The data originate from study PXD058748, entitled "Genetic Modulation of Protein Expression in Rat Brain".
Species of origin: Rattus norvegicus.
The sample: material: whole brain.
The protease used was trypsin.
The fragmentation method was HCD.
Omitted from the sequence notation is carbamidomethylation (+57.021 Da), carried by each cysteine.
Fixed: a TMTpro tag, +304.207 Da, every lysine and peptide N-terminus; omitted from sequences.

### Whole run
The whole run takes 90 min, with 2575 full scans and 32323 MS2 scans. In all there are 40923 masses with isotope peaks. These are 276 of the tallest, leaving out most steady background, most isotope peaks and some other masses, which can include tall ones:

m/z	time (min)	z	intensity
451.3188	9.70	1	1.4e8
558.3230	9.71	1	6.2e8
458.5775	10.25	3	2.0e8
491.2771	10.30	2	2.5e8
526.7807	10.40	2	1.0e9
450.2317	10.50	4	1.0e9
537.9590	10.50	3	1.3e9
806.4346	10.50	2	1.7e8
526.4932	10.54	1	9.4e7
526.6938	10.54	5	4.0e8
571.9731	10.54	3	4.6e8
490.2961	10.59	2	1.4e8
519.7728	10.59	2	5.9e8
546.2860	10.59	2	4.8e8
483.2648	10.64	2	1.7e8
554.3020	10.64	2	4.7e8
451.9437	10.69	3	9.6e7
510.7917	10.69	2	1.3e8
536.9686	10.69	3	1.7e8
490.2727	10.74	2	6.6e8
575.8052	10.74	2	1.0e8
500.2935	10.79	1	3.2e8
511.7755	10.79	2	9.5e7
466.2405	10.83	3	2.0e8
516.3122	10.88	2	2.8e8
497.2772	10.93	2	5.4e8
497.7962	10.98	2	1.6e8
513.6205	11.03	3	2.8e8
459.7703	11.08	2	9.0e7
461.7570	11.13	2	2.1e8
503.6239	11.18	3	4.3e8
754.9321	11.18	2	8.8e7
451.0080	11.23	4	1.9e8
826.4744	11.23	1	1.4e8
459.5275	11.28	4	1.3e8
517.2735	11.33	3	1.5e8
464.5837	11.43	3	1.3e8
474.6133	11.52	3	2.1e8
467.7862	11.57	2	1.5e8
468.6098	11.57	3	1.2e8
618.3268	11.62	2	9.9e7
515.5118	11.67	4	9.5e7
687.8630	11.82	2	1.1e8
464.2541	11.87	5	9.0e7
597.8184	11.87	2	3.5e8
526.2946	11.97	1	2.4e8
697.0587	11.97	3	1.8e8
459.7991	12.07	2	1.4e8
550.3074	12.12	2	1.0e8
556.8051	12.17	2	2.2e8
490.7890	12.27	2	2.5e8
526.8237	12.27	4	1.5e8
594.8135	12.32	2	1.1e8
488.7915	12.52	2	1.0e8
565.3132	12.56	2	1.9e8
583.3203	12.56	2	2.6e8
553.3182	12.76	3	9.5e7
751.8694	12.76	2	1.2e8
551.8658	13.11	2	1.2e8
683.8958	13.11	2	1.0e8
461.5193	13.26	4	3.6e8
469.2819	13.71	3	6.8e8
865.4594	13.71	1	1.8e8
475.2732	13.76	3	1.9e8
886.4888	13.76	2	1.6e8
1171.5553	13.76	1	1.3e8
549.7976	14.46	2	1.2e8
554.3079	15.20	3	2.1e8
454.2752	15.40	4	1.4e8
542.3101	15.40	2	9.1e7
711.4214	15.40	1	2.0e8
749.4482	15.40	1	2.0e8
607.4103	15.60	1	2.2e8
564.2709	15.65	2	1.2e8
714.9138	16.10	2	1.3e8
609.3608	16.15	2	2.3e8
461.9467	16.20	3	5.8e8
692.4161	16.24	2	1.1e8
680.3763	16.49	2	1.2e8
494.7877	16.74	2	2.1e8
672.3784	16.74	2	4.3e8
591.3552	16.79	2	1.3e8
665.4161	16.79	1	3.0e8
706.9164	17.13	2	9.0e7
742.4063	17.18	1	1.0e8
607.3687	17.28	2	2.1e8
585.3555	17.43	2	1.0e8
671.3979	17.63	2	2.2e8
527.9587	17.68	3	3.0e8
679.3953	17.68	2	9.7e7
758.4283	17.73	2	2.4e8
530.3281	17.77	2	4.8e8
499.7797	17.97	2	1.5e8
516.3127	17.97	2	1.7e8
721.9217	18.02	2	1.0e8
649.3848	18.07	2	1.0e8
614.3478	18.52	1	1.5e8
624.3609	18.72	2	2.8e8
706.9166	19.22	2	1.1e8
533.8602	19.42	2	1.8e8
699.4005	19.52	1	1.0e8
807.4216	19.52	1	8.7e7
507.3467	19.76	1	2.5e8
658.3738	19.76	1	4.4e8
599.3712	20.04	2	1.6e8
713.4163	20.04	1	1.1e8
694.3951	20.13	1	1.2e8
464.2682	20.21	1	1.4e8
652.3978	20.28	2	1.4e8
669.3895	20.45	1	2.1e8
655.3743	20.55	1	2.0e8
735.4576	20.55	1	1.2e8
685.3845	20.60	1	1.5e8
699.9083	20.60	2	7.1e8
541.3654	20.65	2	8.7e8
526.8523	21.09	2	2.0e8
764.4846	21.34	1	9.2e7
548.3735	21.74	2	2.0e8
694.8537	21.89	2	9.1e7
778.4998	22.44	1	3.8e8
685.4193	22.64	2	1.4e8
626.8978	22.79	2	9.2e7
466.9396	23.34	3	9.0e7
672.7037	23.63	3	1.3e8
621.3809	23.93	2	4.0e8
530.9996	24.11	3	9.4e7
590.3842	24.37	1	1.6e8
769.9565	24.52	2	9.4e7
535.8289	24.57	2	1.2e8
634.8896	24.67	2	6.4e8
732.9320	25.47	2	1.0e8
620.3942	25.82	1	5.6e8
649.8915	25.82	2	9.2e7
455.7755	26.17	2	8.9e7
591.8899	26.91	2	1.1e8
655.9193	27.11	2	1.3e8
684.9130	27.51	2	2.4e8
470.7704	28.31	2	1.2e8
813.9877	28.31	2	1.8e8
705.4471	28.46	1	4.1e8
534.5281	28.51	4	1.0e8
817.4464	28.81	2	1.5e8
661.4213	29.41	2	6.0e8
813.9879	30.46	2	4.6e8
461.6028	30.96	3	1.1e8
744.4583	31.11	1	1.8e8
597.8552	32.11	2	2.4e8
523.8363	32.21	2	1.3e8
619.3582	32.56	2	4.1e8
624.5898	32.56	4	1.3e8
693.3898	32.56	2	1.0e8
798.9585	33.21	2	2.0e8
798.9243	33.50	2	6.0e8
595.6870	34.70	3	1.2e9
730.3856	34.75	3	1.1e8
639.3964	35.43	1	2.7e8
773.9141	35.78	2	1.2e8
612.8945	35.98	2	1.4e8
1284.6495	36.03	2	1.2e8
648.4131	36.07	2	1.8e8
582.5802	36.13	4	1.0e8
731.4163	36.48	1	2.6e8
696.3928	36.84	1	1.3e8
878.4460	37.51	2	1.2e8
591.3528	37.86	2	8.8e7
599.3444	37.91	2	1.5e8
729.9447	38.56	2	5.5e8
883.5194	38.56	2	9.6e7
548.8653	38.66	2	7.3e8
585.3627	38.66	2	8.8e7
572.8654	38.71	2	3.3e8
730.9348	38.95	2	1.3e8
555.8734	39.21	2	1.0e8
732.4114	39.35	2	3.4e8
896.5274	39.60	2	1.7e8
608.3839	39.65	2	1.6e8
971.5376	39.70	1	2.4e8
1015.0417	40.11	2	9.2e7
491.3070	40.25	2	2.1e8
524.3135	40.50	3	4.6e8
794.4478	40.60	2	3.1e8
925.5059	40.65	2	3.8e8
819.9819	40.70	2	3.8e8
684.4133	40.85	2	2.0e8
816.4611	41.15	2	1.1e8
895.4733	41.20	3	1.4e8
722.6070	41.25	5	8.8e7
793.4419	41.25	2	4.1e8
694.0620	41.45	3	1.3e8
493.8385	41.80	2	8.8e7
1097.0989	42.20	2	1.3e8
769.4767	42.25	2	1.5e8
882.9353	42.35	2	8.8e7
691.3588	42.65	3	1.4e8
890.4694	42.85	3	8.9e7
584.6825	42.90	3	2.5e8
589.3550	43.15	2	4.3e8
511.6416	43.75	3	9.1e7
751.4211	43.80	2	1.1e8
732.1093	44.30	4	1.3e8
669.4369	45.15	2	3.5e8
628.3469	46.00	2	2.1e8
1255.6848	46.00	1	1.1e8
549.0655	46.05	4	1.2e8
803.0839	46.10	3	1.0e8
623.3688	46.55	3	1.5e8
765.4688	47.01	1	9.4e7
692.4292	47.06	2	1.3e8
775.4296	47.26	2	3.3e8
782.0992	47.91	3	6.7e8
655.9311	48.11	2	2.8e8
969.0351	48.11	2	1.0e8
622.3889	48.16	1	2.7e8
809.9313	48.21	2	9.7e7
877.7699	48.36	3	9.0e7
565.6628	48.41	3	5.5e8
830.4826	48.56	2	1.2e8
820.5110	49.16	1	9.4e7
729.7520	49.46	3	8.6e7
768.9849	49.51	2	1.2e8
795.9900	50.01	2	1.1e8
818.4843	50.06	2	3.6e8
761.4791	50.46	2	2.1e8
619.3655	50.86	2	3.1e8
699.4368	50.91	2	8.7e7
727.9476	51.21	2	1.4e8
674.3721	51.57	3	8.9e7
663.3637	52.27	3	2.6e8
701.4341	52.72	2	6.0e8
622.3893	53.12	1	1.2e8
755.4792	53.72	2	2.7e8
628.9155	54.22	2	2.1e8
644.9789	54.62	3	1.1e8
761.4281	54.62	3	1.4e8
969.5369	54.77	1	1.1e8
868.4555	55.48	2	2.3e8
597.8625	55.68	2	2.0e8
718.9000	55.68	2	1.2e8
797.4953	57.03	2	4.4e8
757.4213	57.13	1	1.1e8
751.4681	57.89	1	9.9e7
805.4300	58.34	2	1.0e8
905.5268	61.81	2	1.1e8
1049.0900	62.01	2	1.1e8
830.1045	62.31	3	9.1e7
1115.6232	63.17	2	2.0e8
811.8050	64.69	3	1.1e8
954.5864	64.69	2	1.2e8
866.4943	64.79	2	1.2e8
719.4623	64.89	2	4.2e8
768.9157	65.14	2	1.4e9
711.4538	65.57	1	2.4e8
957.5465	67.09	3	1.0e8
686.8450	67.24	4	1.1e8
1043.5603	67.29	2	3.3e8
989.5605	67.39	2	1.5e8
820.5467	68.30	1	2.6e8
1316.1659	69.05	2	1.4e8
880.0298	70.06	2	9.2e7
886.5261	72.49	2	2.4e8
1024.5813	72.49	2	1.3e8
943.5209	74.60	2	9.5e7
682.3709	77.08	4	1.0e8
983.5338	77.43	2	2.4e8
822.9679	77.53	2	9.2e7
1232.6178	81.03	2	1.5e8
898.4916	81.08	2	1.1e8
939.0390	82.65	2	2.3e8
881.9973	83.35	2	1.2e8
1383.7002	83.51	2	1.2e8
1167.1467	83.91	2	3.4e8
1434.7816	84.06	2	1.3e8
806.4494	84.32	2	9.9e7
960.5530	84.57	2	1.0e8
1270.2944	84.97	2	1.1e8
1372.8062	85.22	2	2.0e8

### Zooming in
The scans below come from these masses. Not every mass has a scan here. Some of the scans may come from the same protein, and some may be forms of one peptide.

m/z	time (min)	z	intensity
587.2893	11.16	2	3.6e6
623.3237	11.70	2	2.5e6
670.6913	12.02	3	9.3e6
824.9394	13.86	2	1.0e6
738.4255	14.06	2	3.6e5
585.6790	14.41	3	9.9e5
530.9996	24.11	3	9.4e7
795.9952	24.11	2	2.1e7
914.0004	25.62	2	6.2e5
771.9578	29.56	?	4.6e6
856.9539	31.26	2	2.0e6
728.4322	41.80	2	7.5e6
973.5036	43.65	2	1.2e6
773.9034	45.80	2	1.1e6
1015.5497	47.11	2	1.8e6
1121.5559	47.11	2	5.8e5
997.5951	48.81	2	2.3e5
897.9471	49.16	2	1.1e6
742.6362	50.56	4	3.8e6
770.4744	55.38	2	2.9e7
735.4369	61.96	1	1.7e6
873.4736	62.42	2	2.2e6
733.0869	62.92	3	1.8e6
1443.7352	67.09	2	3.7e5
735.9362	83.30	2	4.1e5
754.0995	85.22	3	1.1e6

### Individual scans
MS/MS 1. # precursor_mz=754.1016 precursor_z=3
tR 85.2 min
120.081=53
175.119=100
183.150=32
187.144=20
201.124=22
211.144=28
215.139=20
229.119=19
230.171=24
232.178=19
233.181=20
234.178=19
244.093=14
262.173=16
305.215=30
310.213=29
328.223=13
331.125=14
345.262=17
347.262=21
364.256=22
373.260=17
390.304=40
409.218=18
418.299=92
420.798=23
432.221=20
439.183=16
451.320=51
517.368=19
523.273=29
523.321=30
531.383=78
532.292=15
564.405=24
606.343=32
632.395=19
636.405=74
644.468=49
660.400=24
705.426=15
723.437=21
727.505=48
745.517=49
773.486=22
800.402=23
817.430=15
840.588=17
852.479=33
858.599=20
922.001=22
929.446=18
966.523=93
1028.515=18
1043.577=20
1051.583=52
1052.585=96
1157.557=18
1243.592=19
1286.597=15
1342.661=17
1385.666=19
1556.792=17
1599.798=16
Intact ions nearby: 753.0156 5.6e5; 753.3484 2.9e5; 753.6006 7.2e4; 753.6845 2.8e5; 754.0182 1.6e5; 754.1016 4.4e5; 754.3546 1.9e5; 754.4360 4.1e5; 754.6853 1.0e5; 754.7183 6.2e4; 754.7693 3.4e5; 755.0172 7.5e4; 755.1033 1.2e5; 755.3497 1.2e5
Ions assigned: 175.119 (y1), 418.299 (b1), 531.383 (b2), 745.517 (b4), 644.468 (b3), 727.505 (b4-H2O), 390.304 (a1), 305.215 (cleaved tag), 523.273 (y8(2+)), 310.213 (int(LIT-H2O)), 800.402 (y6-NH3), 922.001 (y15(2+)), 858.599 (b5), 432.221 (y3), 1385.666 (y11-NH3), 409.218 (y6(2+)), 929.446 (y7-NH3), 1028.515 (y8-NH3), 1157.557 (y9-NH3), 840.588 (b5-H2O), 1599.798 (y13-NH3), 817.430 (y6), 1286.597 (y10-NH3), 328.223 (int(LIT))
Match: ILITIVEEVETQRQER, probability 99%
Protein: Plectin (Plec, P30427)

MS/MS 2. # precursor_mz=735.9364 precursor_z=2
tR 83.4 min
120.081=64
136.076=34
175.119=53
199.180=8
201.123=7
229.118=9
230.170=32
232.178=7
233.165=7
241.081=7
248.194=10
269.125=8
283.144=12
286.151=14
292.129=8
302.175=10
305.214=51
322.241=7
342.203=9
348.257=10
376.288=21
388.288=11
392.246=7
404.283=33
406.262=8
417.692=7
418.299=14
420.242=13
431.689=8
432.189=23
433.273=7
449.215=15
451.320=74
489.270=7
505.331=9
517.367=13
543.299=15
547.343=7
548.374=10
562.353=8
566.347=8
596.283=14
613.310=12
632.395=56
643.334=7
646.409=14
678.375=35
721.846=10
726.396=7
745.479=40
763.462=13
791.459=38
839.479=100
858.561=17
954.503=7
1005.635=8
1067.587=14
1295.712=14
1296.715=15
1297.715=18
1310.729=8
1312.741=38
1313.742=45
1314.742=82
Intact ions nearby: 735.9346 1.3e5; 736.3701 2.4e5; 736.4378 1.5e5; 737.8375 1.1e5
Ions assigned: 839.479 (y6), 120.081 (imm. F), 632.395 (b3), 175.119 (y1), 305.214 (cleaved tag), 745.479 (b4), 136.076 (imm. Y), 404.283 (b1), 376.288 (a1), 858.561 (b5), 449.215 (y3-NH3), 1067.587 (y8), 286.151 (y2-NH3), 596.283 (y4-NH3), 517.367 (b2), 420.242 (y6(2+)), 613.310 (y4), 342.203 (int(LDL)), 229.118 (int(LD)), 292.129 (int(YQ)), 1005.635 (b6), 726.396 (y5), 201.123 (int(LD-CO)), 489.270 (int(DLIF)), 954.503 (y7)
Match: VLDLIFYQR, probability 99%
Protein: Rho guanine nucleotide exchange factor 11 (Arhgef11, Q9ES67)

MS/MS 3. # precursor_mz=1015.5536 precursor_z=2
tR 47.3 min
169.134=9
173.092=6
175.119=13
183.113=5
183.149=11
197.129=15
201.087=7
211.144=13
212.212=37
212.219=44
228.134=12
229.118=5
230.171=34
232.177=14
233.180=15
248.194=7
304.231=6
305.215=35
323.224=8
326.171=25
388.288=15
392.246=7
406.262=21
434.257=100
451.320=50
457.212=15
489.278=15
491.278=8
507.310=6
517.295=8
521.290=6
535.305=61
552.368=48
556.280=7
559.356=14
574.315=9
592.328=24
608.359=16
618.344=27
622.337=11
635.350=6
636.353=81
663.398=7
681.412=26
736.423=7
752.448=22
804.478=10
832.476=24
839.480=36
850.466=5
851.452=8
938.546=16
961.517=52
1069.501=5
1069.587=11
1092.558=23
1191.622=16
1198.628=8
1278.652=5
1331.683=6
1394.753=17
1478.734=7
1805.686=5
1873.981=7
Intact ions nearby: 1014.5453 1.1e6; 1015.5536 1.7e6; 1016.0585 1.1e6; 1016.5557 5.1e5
Ions assigned: 434.257 (b1), 636.353 (b3), 535.305 (b2), 961.517 (b6), 451.320 (y1), 552.368 (y2), 839.480 (y5), 305.215 (cleaved tag), 618.344 (b3-H2O), 681.412 (y3), 326.171 (int(PVE)), 832.476 (b5), 1092.558 (b7), 752.448 (y4), 406.262 (a1), 1394.753 (y10), 608.359 (a3), 938.546 (y6), 1191.622 (b8), 197.129 (int(PV)), 457.212 (int(PVEM)), 1069.587 (y7), 804.478 (a5), 169.134 (int(PV-CO)), 1198.628 (y8), 517.295 (b2-H2O), 201.087 (int(AE)), 1478.734 (b11), 663.398 (y3-H2O), 556.280 (int(PVEMV)), 507.310 (a2), 1331.683 (b10-H2O), 173.092 (int(AE-CO)), 229.118 (int(VE)), 1278.652 (b9)
Match: ETTPVEMVSAETK, probability 99%
Protein: Centrosomal protein 170B (Cep170b, D4A1G8)

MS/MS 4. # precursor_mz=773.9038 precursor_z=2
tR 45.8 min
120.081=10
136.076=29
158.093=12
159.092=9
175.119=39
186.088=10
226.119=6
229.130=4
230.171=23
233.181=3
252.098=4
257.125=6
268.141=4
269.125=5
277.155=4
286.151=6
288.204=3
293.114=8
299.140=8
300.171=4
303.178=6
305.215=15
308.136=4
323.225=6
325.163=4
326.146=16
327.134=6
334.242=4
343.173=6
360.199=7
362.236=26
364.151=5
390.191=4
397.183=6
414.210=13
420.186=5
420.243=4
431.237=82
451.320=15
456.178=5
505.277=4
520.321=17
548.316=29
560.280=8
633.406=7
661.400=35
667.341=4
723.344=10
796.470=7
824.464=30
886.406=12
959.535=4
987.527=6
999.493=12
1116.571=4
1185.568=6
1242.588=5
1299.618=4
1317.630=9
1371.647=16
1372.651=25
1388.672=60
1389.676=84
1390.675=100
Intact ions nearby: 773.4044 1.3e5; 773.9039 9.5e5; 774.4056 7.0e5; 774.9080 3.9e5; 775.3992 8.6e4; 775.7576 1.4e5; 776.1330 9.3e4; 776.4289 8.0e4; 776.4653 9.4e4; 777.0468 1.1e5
Ions assigned: 431.237 (y4), 175.119 (y1), 661.400 (b3), 824.464 (b4), 136.076 (imm. Y), 548.316 (b2), 362.236 (b1), 520.321 (a2), 305.215 (cleaved tag), 414.210 (y4-NH3), 158.093 (y1-NH3), 886.406 (y7), 999.493 (y8), 186.088 (int(GQ)), 723.344 (y6), 159.092 (imm. W), 293.114 (int(YE)), 560.280 (y5), 299.140 (int(YY-CO)), 633.406 (a3), 360.199 (y3), 796.470 (a4), 303.178 (y2), 327.134 (int(YY)), 343.173 (y3-NH3), 987.527 (b5), 1185.568 (y9), 286.151 (y2-NH3), 257.125 (int(AGQ)), 456.178 (int(YYE)), 364.151 (int(YEA)), 334.242 (a1), 300.171 (int(WL)), 1116.571 (b6), 959.535 (a5), 277.155 (int(LY))
Match: GWLYYEAGQR, probability 99%
Protein: Plectin (Plec, P30427)

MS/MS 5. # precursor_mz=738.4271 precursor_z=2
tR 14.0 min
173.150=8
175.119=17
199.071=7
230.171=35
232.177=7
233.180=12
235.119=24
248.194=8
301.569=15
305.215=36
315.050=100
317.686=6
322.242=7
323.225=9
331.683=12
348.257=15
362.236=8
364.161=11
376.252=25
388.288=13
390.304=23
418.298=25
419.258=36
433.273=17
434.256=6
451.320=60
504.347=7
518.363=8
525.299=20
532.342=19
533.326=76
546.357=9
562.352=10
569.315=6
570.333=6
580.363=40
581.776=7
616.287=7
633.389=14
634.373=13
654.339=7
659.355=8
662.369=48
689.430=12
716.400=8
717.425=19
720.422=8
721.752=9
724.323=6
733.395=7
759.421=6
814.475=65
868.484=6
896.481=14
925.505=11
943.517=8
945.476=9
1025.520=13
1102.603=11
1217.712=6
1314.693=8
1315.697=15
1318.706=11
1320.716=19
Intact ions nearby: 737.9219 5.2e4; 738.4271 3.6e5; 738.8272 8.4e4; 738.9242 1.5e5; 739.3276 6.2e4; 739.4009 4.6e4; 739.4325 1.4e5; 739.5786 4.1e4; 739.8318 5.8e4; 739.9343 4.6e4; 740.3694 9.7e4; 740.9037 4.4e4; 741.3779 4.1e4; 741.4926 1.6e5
Ions assigned: 533.326 (b2), 814.475 (y4), 451.320 (y1), 662.369 (b3), 580.363 (y2), 305.215 (cleaved tag), 418.298 (b1), 390.304 (a1), 717.425 (y3), 896.481 (b5), 1025.520 (b6), 634.373 (a3), 925.505 (y5-H2O), 364.161 (int(EPH)), 562.352 (y2-H2O), 943.517 (y5), 868.484 (a5), 759.421 (b4)
Match: LDEPHEK, probability 90%
Protein: Ras GTPase-activating protein 2 (Rasa2, Q63713)

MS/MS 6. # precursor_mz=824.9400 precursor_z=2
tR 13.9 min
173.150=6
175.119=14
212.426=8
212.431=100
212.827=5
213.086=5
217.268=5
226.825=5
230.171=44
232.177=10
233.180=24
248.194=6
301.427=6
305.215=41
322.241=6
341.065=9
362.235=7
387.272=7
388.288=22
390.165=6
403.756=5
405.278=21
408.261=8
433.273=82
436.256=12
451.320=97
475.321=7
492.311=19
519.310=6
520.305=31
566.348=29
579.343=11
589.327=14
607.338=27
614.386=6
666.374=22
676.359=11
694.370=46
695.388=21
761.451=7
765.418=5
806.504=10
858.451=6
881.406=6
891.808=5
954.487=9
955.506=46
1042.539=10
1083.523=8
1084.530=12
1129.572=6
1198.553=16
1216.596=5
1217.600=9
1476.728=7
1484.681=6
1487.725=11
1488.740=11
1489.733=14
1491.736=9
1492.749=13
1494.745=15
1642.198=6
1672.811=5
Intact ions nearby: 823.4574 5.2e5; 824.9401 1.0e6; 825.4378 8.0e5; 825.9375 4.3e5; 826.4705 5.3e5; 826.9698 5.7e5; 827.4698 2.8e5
Ions assigned: 451.320 (y1), 433.273 (b1), 694.370 (b4), 955.506 (y5), 305.215 (cleaved tag), 520.305 (b2), 566.348 (y2), 607.338 (b3), 666.374 (a4), 695.388 (y3), 405.278 (a1), 492.311 (a2), 1198.553 (b8), 589.327 (b3-H2O), 676.359 (b4-H2O), 579.343 (a3), 1042.539 (y6), 954.487 (b6), 1083.523 (b7), 1129.572 (y7), 390.165 (int(PYE)), 858.451 (y4), 1216.596 (y8)
Match: QSSSPYEDK, probability 99%
Protein: Serine/arginine repetitive matrix 2 (Srrm2, A0A8I6A2Y2)

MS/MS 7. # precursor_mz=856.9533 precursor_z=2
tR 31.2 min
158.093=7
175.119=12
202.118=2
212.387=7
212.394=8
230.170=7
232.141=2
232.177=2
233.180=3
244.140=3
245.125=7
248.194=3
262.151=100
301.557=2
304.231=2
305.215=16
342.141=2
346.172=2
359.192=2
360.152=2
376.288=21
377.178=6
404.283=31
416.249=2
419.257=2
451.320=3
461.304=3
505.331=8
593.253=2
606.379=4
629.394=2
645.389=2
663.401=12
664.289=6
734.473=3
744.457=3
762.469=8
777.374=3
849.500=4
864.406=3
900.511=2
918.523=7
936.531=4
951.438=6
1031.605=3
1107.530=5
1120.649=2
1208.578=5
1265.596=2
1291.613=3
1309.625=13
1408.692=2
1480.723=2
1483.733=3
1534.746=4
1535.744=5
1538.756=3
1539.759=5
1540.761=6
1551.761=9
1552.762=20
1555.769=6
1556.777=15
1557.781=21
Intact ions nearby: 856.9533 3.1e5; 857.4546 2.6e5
Ions assigned: 262.151 (y2), 404.283 (b1), 376.288 (a1), 305.215 (cleaved tag), 1309.625 (y13), 175.119 (y1), 663.401 (b4), 505.331 (b2), 762.469 (b5), 158.093 (y1-NH3), 245.125 (y2-NH3), 918.523 (b7-H2O), 377.178 (y3), 951.438 (y9), 664.289 (y6), 1208.578 (y12), 1107.530 (y11), 849.500 (b6), 936.531 (b7), 606.379 (b3), 244.140 (y2-H2O), 1291.613 (y13-H2O), 734.473 (a5), 1031.605 (b8-H2O), 864.406 (y8), 777.374 (y7), 744.457 (b5-H2O), 593.253 (y5), 360.152 (y3-NH3), 1120.649 (b9), 359.192 (int(TTGV)), 645.389 (b4-H2O)
Match: VTTGVSSIASEDSR, probability 99%
Protein: Teneurin-2 (Tenm2, Q9R1K2)

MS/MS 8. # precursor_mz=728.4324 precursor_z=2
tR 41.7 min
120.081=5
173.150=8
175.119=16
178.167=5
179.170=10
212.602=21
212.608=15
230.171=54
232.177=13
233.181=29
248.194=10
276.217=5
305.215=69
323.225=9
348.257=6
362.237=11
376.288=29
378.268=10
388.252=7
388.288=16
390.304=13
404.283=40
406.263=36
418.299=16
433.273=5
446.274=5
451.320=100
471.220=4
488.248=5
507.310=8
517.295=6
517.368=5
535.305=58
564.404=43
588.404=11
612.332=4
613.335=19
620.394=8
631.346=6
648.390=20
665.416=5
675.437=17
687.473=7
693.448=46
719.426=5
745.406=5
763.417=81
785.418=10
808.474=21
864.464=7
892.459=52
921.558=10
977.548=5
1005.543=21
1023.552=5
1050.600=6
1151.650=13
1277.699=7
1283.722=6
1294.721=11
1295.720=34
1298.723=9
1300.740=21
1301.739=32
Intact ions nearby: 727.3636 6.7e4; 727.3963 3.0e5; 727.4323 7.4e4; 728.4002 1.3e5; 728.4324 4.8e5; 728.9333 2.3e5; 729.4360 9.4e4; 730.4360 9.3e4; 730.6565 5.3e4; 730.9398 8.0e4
Ions assigned: 451.320 (y1), 763.417 (b4), 305.215 (cleaved tag), 535.305 (b2), 892.459 (b5), 693.448 (y3), 564.404 (y2), 406.263 (b1), 1005.543 (b6), 808.474 (y4), 648.390 (b3), 675.437 (y3-H2O), 921.558 (y5), 378.268 (a1), 620.394 (a3), 507.310 (a2), 864.464 (a5), 517.295 (b2-H2O), 1050.600 (y6), 719.426 (precursor-H2O(2+)), 745.406 (b4-H2O), 977.548 (a6)
Match: TELDELK, probability 98%
Protein: Huntingtin interacting protein 1 (Hip1, A0ABK0LGQ7)

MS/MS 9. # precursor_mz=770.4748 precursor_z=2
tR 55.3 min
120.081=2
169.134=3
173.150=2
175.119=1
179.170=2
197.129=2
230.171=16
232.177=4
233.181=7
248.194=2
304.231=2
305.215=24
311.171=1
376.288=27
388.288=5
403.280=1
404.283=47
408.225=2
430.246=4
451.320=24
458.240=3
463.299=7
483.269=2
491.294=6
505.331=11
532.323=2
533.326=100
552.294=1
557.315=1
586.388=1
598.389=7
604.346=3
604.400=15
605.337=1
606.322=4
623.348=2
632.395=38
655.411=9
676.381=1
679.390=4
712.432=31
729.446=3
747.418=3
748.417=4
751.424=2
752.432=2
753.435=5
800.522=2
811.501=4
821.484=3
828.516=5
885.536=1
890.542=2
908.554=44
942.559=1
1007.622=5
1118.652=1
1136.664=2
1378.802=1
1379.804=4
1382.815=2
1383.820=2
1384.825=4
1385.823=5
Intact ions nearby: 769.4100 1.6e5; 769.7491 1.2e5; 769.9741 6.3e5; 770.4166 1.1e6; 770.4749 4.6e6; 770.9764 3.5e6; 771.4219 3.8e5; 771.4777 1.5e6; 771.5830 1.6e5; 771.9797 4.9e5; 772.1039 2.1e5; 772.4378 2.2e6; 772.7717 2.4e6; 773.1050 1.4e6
Ions assigned: 533.326 (b2), 404.283 (b1), 908.554 (y6), 632.395 (b3), 712.432 (y4), 376.288 (a1), 451.320 (y1), 305.215 (cleaved tag), 604.400 (a3), 505.331 (a2), 655.411 (y3), 598.389 (y2), 1007.622 (y7), 828.516 (b5), 811.501 (y5), 169.134 (int(VP-CO)), 729.446 (b4), 458.240 (int(PVGGF)), 197.129 (int(VP)), 800.522 (a5), 1136.664 (y8), 120.081 (imm. F), 942.559 (b7), 311.171 (int(PVGG)), 1118.652 (y8-H2O), 885.536 (b6)
Match: VEVPVGGFK, probability 99%
Protein: Plectin (Plec, P30427)

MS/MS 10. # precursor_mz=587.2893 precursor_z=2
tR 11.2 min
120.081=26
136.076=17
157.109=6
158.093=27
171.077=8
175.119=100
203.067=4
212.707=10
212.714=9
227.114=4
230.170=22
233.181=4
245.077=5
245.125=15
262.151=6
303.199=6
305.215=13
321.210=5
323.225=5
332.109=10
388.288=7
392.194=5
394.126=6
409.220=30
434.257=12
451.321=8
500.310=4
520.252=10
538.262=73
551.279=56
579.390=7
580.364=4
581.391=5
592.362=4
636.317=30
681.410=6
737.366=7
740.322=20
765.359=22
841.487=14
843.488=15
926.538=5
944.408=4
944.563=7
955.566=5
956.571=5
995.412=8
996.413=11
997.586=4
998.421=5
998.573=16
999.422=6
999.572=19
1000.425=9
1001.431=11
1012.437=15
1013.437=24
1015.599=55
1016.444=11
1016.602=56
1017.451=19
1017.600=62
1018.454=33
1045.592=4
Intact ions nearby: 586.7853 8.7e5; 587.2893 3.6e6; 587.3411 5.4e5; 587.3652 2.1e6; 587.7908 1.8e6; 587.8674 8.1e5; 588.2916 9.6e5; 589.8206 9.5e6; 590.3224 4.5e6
Ions assigned: 175.119 (y1), 538.262 (y4), 409.220 (y3), 636.317 (b3), 158.093 (y1-NH3), 120.081 (imm. F), 765.359 (b4), 740.322 (y6), 245.125 (y2-NH3), 305.215 (cleaved tag), 434.257 (b1), 332.109 (int(SDE)), 520.252 (y4-H2O), 737.366 (a4), 262.151 (y2), 157.109 (y1-H2O), 392.194 (y3-NH3)
Match: ESDEFSR, probability 95%
Protein: Teneurin-2 (Tenm2, Q9R1K2)

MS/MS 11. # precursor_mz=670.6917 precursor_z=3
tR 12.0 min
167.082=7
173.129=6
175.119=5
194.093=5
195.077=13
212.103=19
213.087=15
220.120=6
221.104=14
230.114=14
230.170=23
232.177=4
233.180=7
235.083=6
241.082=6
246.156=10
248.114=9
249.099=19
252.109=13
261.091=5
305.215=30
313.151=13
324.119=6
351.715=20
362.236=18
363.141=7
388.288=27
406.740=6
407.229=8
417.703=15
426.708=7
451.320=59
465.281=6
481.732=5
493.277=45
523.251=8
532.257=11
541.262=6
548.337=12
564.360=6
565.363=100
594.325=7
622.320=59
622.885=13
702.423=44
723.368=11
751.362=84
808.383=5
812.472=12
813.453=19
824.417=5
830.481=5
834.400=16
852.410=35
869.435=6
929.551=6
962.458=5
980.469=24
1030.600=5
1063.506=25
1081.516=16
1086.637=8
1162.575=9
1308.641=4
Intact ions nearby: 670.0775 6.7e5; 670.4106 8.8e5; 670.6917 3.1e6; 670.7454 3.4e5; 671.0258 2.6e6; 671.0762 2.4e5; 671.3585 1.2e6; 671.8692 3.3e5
Ions assigned: 565.363 (y2), 751.362 (b4), 622.320 (b3), 451.320 (y1), 493.277 (b2), 702.423 (y3), 852.410 (b5), 305.215 (cleaved tag), 1063.506 (b7-H2O), 980.469 (b6), 351.715 (y3(2+)), 813.453 (y4-NH3), 212.103 (int(TQ-H2O)), 362.236 (b1), 834.400 (b5-H2O), 1081.516 (b7), 230.114 (int(TQ)), 252.109 (int(HN)), 548.337 (y2-NH3), 812.472 (y4-H2O), 723.368 (a4), 1162.575 (b8-H2O), 407.229 (y4-NH3(2+)), 594.325 (a3), 465.281 (y5(2+)), 929.551 (y5), 261.091 (int(ME)), 1030.600 (y6), 824.417 (a5), 830.481 (y4), 962.458 (b6-H2O), 1308.641 (b9)
Match: GMEETQTVQHNK, probability 99%
Protein: VPS37B subunit of ESCRT-I (Vps37b, D3ZU64)

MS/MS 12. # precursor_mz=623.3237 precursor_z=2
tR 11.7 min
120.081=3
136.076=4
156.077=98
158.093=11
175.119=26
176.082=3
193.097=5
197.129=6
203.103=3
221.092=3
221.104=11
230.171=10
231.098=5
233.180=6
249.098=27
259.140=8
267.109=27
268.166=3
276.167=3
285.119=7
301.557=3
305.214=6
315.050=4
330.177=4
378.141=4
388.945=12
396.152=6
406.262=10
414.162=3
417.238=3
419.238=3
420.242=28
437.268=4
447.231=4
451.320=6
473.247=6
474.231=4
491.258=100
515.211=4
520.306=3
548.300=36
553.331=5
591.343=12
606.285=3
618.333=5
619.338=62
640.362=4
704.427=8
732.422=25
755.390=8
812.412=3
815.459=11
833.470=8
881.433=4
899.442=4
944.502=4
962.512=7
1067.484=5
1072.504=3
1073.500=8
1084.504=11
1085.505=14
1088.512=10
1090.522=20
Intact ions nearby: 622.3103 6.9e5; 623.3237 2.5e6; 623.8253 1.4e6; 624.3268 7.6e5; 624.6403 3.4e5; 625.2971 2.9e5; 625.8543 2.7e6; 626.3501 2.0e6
Ions assigned: 491.258 (y5), 175.119 (y1), 158.093 (y1-NH3), 406.262 (b1), 755.390 (b4), 259.140 (y2-NH3), 305.214 (cleaved tag), 473.247 (y5-H2O), 553.331 (b2), 474.231 (y5-NH3), 640.362 (b3), 330.177 (y3-NH3), 881.433 (b6-H2O), 899.442 (b6), 276.167 (y2), 812.412 (b5), 606.285 (y6), 120.081 (imm. F)
Match: TFSDGSATR, probability 99%
Protein: Pleckstrin homology-like domain, family B, member 1 (Phldb1, A0ABK0LXJ5)

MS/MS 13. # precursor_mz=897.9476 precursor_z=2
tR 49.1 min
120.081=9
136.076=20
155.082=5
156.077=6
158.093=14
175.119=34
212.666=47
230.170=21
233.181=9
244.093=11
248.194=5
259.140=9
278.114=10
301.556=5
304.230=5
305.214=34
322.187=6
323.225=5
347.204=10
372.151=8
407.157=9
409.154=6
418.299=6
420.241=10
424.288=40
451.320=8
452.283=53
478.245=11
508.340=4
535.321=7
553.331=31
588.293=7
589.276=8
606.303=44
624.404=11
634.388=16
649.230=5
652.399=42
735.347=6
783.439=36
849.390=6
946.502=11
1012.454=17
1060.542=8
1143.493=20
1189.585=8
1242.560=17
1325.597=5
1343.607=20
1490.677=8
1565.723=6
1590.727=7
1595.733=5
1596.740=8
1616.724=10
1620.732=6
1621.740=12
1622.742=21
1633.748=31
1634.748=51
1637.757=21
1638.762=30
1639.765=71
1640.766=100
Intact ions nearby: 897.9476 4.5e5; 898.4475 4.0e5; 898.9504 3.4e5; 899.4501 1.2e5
Ions assigned: 452.283 (b1), 606.303 (y5), 652.399 (b3), 424.288 (a1), 783.439 (b4), 305.214 (cleaved tag), 175.119 (y1), 553.331 (b2), 1343.607 (y11), 1143.493 (y9), 136.076 (imm. Y), 1242.560 (y10), 1012.454 (y8), 634.388 (b3-H2O), 158.093 (y1-NH3), 946.502 (b5), 624.404 (a3), 478.245 (y4), 244.093 (int(NE)), 347.204 (y3), 278.114 (int(YN)), 259.140 (y2-NH3), 407.157 (int(YNE)), 120.081 (imm. F), 1189.585 (b7), 372.151 (int(NEQ)), 1060.542 (b6), 589.276 (y5-NH3), 588.293 (y5-H2O), 535.321 (b2-H2O), 849.390 (y7), 735.347 (y6), 409.154 (int(MYN)), 1325.597 (y11-H2O)
Match: FTVMYNEQMATR, probability 99%
Protein: Thiol methyltransferase 1A (Tmt1a, Q3KRE2)

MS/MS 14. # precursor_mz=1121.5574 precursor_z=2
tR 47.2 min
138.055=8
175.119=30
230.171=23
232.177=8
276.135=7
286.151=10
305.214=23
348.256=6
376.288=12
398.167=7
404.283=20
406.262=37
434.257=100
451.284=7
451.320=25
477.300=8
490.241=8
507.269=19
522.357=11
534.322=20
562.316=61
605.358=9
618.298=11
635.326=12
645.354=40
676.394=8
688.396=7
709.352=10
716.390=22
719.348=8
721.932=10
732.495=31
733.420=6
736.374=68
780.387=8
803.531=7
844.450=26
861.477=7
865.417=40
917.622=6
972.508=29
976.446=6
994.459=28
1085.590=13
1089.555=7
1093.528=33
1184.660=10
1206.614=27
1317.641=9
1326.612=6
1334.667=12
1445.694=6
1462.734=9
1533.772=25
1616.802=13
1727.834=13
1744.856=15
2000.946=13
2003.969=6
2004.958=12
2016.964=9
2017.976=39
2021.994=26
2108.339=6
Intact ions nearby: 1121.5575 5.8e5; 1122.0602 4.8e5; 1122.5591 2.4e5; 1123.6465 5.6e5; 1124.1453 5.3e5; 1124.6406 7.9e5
Ions assigned: 434.257 (b1), 736.374 (y6), 562.316 (b2), 865.417 (y7), 645.354 (b3-CH4SO), 406.262 (a1), 1093.528 (y9), 175.119 (y1), 972.508 (b6-CH4SO), 994.459 (y8), 1206.614 (y10), 844.450 (b5-CH4SO), 1533.772 (y13), 305.214 (cleaved tag), 716.390 (b4-CH4SO), 534.322 (a2), 507.269 (y4), 1744.856 (y15-CH4SO), 1616.802 (y14-CH4SO), 1085.590 (b7-CH4SO), 1334.667 (y11), 635.326 (y5), 618.298 (y5-NH3), 1184.660 (b8-CH4SO), 286.151 (y2-NH3), 709.352 (b3), 1317.641 (y11-NH3), 1462.734 (y12), 780.387 (b4), 719.348 (y6-NH3), 490.241 (y4-NH3), 1089.555 (precursor-CH4SO(2+)), 276.135 (int(FQ)), 1445.694 (y12-NH3), 976.446 (y8-H2O)
Match: EQM[+15.9949]AQQLVEETQGFQR, probability 99%
Protein: Plectin (Plec, P30427)

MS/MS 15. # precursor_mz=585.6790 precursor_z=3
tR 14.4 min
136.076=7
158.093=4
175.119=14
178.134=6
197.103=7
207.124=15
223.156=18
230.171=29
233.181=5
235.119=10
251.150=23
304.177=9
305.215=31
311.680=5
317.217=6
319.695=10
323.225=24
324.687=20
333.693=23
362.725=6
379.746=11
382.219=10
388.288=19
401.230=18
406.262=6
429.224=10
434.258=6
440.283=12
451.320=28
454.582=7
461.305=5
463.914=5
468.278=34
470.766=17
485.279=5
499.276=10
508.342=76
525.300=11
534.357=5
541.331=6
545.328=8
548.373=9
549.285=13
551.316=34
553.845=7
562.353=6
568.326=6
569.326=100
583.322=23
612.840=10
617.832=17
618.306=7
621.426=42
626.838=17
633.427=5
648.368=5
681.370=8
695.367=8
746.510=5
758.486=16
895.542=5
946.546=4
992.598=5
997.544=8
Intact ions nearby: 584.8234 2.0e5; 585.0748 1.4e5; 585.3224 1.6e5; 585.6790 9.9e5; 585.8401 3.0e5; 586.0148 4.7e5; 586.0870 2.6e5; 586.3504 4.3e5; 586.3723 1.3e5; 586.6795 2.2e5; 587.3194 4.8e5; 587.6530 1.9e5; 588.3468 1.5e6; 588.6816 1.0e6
Ions assigned: 569.326 (b2), 508.342 (y2), 621.426 (y3), 468.278 (b1), 551.316 (b2-H2O), 305.215 (cleaved tag), 451.320 (y1), 251.150 (int(HL)), 223.156 (int(HL-CO)), 758.486 (y4), 207.124 (int(PH-CO)), 440.283 (a1), 379.746 (y4(2+)), 235.119 (int(PH)), 499.276 (b6(2+)), 429.224 (int(PPPH)), 997.544 (b6), 545.328 (y7(2+)), 136.076 (imm. Y), 541.331 (a2), 895.542 (y5), 992.598 (y6), 648.368 (b3-H2O)
Match: YTPPPHHLGK, probability 99%
Protein: NADH dehydrogenase [ubiquinone] iron-sulfur protein 5 (rCG_31129, A6IS32)

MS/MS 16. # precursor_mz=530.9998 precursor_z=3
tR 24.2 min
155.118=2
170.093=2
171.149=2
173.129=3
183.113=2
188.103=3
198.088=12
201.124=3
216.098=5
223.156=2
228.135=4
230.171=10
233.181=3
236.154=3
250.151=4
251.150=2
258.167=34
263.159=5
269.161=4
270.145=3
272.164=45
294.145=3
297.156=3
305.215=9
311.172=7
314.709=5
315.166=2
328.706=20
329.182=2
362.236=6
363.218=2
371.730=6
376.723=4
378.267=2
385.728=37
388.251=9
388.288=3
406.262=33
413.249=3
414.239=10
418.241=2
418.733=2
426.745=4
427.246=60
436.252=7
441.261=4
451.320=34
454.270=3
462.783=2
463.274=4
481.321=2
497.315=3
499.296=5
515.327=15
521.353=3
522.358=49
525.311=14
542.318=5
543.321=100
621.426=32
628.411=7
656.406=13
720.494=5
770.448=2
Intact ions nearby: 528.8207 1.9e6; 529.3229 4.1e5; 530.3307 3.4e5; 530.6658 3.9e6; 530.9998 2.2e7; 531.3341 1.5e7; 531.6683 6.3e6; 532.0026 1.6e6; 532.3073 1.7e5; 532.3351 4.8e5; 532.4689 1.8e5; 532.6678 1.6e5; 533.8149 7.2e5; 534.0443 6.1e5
Ions assigned: 543.321 (b2), 427.246 (b5-H2O(2+)), 522.358 (y2), 272.164 (b2(2+)), 385.728 (b4(2+)), 451.320 (y1), 406.262 (b1), 621.426 (y3), 328.706 (b3(2+)), 515.327 (a2), 525.311 (b2-H2O), 656.406 (b3), 198.088 (int(NT-H2O)), 305.215 (cleaved tag), 436.252 (b5(2+)), 311.172 (int(INT-H2O)), 628.411 (a3), 216.098 (int(NT)), 263.159 (b2-H2O(2+)), 720.494 (y4), 376.723 (b4-H2O(2+)), 228.135 (int(IN)), 173.129 (int(TV-CO)), 297.156 (int(NTV-H2O)), 188.103 (int(NT-CO)), 201.124 (int(TV)), 770.448 (b4), 183.113 (int(TV-H2O)), 378.267 (a1), 329.182 (int(INT)), 315.166 (int(NTV)), 251.150 (int(HI)), 223.156 (int(HI-CO))
Match: THINTVVAK, probability 99%
Protein: Isoform RTN1-S of Reticulon-1 (Rtn1, Q64548-2) (or a close relative)

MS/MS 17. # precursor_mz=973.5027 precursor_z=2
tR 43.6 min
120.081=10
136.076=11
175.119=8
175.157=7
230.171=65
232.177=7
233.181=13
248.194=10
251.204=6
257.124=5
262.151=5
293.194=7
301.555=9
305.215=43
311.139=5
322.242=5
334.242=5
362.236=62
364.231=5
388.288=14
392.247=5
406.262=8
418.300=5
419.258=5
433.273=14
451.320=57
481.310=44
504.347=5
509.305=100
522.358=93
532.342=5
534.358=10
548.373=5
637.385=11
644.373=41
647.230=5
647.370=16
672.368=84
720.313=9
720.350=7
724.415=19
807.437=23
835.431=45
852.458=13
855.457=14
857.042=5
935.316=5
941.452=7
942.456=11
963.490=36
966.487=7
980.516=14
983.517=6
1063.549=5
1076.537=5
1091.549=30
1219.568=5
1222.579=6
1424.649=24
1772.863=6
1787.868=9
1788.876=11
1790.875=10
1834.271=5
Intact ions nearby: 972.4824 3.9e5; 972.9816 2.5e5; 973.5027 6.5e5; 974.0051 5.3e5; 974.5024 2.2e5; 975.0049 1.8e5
Ions assigned: 509.305 (b2), 522.358 (y2), 672.368 (b3), 362.236 (b1), 451.320 (y1), 835.431 (b4), 481.310 (a2), 305.215 (cleaved tag), 644.373 (a3), 963.490 (b5), 1091.549 (b6), 1424.649 (b9), 807.437 (a4), 724.415 (y4), 855.457 (y5), 637.385 (y3), 136.076 (imm. Y), 120.081 (imm. F), 966.487 (y6-NH3), 1222.579 (b7), 983.517 (y6), 1063.549 (a6), 334.242 (a1), 504.347 (y2-H2O), 311.139 (int(FY)), 257.124 (int(QQ))
Match: GFYYQQMSDAK, probability 99%
Protein: Solute carrier family 7, member 14 (Slc7a14, D3ZSU3)

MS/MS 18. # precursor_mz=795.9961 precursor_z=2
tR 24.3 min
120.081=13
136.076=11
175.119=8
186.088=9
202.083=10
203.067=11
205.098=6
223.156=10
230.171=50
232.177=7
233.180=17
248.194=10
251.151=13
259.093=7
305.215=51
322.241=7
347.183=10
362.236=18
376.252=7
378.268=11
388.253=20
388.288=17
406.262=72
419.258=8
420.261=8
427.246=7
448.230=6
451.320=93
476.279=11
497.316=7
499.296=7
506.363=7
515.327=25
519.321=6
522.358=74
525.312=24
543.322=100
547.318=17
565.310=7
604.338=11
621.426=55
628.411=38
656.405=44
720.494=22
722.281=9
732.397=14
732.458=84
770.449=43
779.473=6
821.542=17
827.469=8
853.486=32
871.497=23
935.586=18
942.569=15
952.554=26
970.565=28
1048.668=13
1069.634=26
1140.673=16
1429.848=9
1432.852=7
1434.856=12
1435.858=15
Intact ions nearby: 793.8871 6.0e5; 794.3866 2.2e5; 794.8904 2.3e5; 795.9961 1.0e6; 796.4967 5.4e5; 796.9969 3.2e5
Same neutral mass as scan 16, at another charge and at about the same time. Shared peaks include scan 16's b1, b2, b3, b4, y1, y2, y3 and y4.
Ions assigned: 543.322 (b2), 451.320 (y1), 522.358 (y2), 406.262 (b1), 621.426 (y3), 305.215 (cleaved tag), 656.405 (b3), 770.449 (b4), 628.411 (a3), 853.486 (b5-H2O), 970.565 (b6), 952.554 (b6-H2O), 1069.634 (b7), 515.327 (a2), 525.312 (b2-H2O), 871.497 (b5), 720.494 (y4), 935.586 (y6), 821.542 (y5), 1140.673 (b8), 942.569 (a6), 251.151 (int(HI)), 1048.668 (y7), 378.268 (a1), 223.156 (int(HI-CO)), 427.246 (b5-H2O(2+))
Match: THINTVVAK, probability 99%
Protein: Isoform RTN1-S of Reticulon-1 (Rtn1, Q64548-2) (or a close relative)

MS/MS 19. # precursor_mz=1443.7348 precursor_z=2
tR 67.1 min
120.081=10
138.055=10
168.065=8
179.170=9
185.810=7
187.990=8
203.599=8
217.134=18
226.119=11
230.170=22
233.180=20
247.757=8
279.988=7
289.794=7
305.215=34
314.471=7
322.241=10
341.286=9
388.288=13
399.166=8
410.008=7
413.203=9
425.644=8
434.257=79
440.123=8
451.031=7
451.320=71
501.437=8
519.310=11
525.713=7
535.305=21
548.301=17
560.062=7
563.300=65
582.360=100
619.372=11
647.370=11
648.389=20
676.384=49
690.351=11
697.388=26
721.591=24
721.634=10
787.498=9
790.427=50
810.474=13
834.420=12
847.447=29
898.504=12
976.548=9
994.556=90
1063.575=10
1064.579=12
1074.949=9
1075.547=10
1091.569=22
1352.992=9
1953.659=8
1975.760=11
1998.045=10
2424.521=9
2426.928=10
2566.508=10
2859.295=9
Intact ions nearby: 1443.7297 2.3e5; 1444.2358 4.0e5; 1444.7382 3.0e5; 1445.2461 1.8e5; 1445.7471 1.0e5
Ions assigned: 582.360 (y2), 994.556 (y6), 434.257 (b1), 451.320 (y1), 563.300 (b2), 790.427 (b4), 676.384 (b3), 305.215 (cleaved tag), 847.447 (b5), 697.388 (y3), 1091.569 (b7), 535.305 (a2), 648.389 (a3), 810.474 (y4), 1064.579 (a7+i), 1063.575 (a7), 120.081 (imm. F), 976.548 (y6-H2O), 413.203 (int(DPSL))
Match: EELNGPFLNQTETDPSLDMK, probability 99%
Protein: Serine/arginine repetitive matrix 2 (Srrm2, A0A8I6A2Y2)

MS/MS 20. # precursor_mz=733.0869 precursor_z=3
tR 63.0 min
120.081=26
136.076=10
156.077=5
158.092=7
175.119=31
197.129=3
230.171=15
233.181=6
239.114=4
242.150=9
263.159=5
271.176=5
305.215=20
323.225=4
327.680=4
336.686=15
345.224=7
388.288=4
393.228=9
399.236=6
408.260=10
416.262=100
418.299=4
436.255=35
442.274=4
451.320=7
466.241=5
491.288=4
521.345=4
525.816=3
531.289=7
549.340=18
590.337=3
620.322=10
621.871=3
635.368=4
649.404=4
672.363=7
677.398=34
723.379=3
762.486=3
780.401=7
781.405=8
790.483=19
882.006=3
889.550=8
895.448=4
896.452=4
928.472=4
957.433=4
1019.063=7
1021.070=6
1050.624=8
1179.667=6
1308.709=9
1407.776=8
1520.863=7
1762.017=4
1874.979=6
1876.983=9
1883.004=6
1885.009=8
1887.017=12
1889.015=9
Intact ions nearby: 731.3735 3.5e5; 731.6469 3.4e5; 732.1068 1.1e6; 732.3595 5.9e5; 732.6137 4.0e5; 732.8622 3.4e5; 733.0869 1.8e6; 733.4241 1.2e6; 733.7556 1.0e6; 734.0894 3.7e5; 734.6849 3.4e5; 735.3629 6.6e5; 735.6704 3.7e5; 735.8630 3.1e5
Ions assigned: 416.262 (y4), 436.255 (b1), 677.398 (b3), 175.119 (y1), 305.215 (cleaved tag), 790.483 (b4), 549.340 (b2), 408.260 (a1), 242.150 (int(LQ)), 1308.709 (y9), 1050.624 (y7), 1407.776 (y10), 889.550 (b5), 1520.863 (y11), 158.092 (y1-NH3), 345.224 (y3), 531.289 (y5), 399.236 (y4-NH3), 1179.667 (y8), 271.176 (y2-NH3), 521.345 (a2), 635.368 (int(SKD)), 1762.017 (y13), 649.404 (a3), 762.486 (a4), 525.816 (y7(2+)), 590.337 (y8(2+))
Match: MLQLVEESKDAGIR, probability 99%
Protein: Synaptosomal-associated protein 25 (Snap25, P60881)

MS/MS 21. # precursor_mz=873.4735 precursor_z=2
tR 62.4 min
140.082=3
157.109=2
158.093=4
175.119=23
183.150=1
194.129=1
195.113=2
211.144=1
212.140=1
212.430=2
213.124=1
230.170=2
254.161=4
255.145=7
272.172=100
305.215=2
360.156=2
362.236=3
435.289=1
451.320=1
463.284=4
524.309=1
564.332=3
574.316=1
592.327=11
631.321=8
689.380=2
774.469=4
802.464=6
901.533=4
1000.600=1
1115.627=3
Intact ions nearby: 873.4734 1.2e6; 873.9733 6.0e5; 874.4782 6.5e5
Ions assigned: 272.172 (y2), 175.119 (y1), 592.327 (b3), 631.321 (y5), 255.145 (y2-NH3), 802.464 (b5), 254.161 (y2-H2O), 901.533 (b6), 158.093 (y1-NH3), 774.469 (a5), 463.284 (b2), 1115.627 (b8), 564.332 (a3), 362.236 (b1), 689.380 (b4), 305.215 (cleaved tag), 360.156 (int(DPF)), 157.109 (y1-H2O), 183.150 (int(PI-CO)), 435.289 (a2), 211.144 (int(PI)), 524.309 (int(PIVVD)), 1000.600 (b7), 574.316 (b3-H2O)
Match: GTEPIVVDPFDPR, probability 99%
Protein: E3 ubiquitin-protein ligase CBL (Cbl, A0A8I6G3R2)

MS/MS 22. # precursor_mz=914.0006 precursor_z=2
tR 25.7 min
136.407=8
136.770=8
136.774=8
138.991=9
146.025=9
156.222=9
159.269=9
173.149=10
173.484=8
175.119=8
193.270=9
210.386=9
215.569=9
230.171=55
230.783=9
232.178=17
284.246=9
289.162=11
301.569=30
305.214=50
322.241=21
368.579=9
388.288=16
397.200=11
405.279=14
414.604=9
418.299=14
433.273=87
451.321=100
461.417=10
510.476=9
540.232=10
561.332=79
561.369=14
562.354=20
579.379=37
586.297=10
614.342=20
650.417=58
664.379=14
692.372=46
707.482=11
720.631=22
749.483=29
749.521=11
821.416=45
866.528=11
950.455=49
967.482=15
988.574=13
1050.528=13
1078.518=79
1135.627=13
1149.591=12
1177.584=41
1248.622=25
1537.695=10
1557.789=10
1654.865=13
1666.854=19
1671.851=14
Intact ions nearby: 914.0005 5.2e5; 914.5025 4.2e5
Ions assigned: 451.321 (y1), 433.273 (b1), 1078.518 (b6), 561.332 (b2), 650.417 (y3), 305.214 (cleaved tag), 950.455 (b5), 692.372 (b3), 821.416 (b4), 1177.584 (b7), 579.379 (y2), 749.483 (y4), 1248.622 (b8), 562.354 (y2-NH3), 664.379 (a3), 405.279 (a1), 561.369 (y2-H2O), 988.574 (y6-H2O), 1135.627 (y7), 1050.528 (a6), 1149.591 (a7)
Match: QQMEEQVAQK, probability 99%
Protein: Switching B-cell complex subunit SWAP70 (Swap70, D3ZRE7)

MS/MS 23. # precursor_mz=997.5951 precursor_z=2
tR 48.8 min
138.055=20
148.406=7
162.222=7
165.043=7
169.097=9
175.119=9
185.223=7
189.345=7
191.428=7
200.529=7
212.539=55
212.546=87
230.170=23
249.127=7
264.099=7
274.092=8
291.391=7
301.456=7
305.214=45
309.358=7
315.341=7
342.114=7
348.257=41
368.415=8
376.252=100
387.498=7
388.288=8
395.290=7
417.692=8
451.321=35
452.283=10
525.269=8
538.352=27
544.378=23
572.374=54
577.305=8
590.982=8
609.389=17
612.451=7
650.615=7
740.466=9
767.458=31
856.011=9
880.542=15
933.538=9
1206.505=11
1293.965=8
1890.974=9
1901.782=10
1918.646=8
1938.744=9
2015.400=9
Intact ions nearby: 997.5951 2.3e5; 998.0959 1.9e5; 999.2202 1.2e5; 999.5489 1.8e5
Ions assigned: 376.252 (b1), 572.374 (b3), 305.214 (cleaved tag), 348.257 (a1), 451.321 (y1), 767.458 (y5), 538.352 (y2), 544.378 (a3), 609.389 (y3), 880.542 (y6), 169.097 (int(PA)), 740.466 (b5)
Match: APVPASTSVLGTASK, probability 99%
Protein: E3 ubiquitin-protein ligase CBL (Cbl, A0A8I6G3R2)

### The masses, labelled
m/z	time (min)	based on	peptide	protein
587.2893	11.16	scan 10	ESDEFSR	Tenm2
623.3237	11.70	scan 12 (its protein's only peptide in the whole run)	TFSDGSATR	Phldb1 (rests on one peptide)
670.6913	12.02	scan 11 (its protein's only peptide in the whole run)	GMEETQTVQHNK	Vps37b (rests on one peptide)
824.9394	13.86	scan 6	QSSSPYEDK	Srrm2
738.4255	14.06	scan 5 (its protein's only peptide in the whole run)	LDEPHEK	Rasa2 (rests on one peptide)
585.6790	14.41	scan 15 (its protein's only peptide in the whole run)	YTPPPHHLGK	NADH dehydrogenase [ubiquinone] iron-sulfur protein 5 (A6IS32) (rests on one peptide)
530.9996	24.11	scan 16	THINTVVAK	Rtn1 (or a close relative)
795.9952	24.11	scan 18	THINTVVAK	Rtn1 (or a close relative)
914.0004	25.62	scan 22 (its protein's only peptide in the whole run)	QQMEEQVAQK	Swap70 (rests on one peptide)
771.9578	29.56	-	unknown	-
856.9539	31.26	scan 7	VTTGVSSIASEDSR	Tenm2
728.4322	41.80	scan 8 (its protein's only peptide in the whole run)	TELDELK	Hip1 (rests on one peptide)
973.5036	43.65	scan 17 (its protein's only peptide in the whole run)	GFYYQQMSDAK	Slc7a14 (rests on one peptide)
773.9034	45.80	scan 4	GWLYYEAGQR	Plec
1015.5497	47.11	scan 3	ETTPVEMVSAETK	Cep170b
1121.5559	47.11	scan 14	EQM[+15.9949]AQQLVEETQGFQR	Plec
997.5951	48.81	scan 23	APVPASTSVLGTASK	Cbl
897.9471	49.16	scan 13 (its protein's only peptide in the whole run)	FTVMYNEQMATR	Tmt1a (rests on one peptide)
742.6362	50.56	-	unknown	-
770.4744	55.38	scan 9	VEVPVGGFK	Plec
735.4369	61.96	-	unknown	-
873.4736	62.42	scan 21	GTEPIVVDPFDPR	Cbl
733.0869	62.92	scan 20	MLQLVEESKDAGIR	Snap25
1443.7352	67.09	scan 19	EELNGPFLNQTETDPSLDMK	Srrm2
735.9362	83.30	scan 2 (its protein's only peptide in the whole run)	VLDLIFYQR	Arhgef11 (rests on one peptide)
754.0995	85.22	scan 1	ILITIVEEVETQRQER	Plec

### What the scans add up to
- Scans 1, 4, 9 and 14: 4 peptides of Plectin (Plec, P30427). These scans cover residues 2491-2506, 3379-3387, 3427-3442 and 4517-4526 of its 4687 residues.
- Scans 6 and 19: 2 peptides of Serine/arginine repetitive matrix 2 (Srrm2, A0A8I6A2Y2). These scans cover residues 329-337 and 1311-1330 of its 2707 residues.
- Scans 7 and 10: 2 peptides of Teneurin-2 (Tenm2, Q9R1K2). These scans cover residues 68-74 and 2581-2594 of its 2774 residues.
- Scans 21 and 23: 2 peptides of E3 ubiquitin-protein ligase CBL (Cbl, A0A8I6G3R2). These scans cover residues 424-436 and 506-520 of its 914 residues.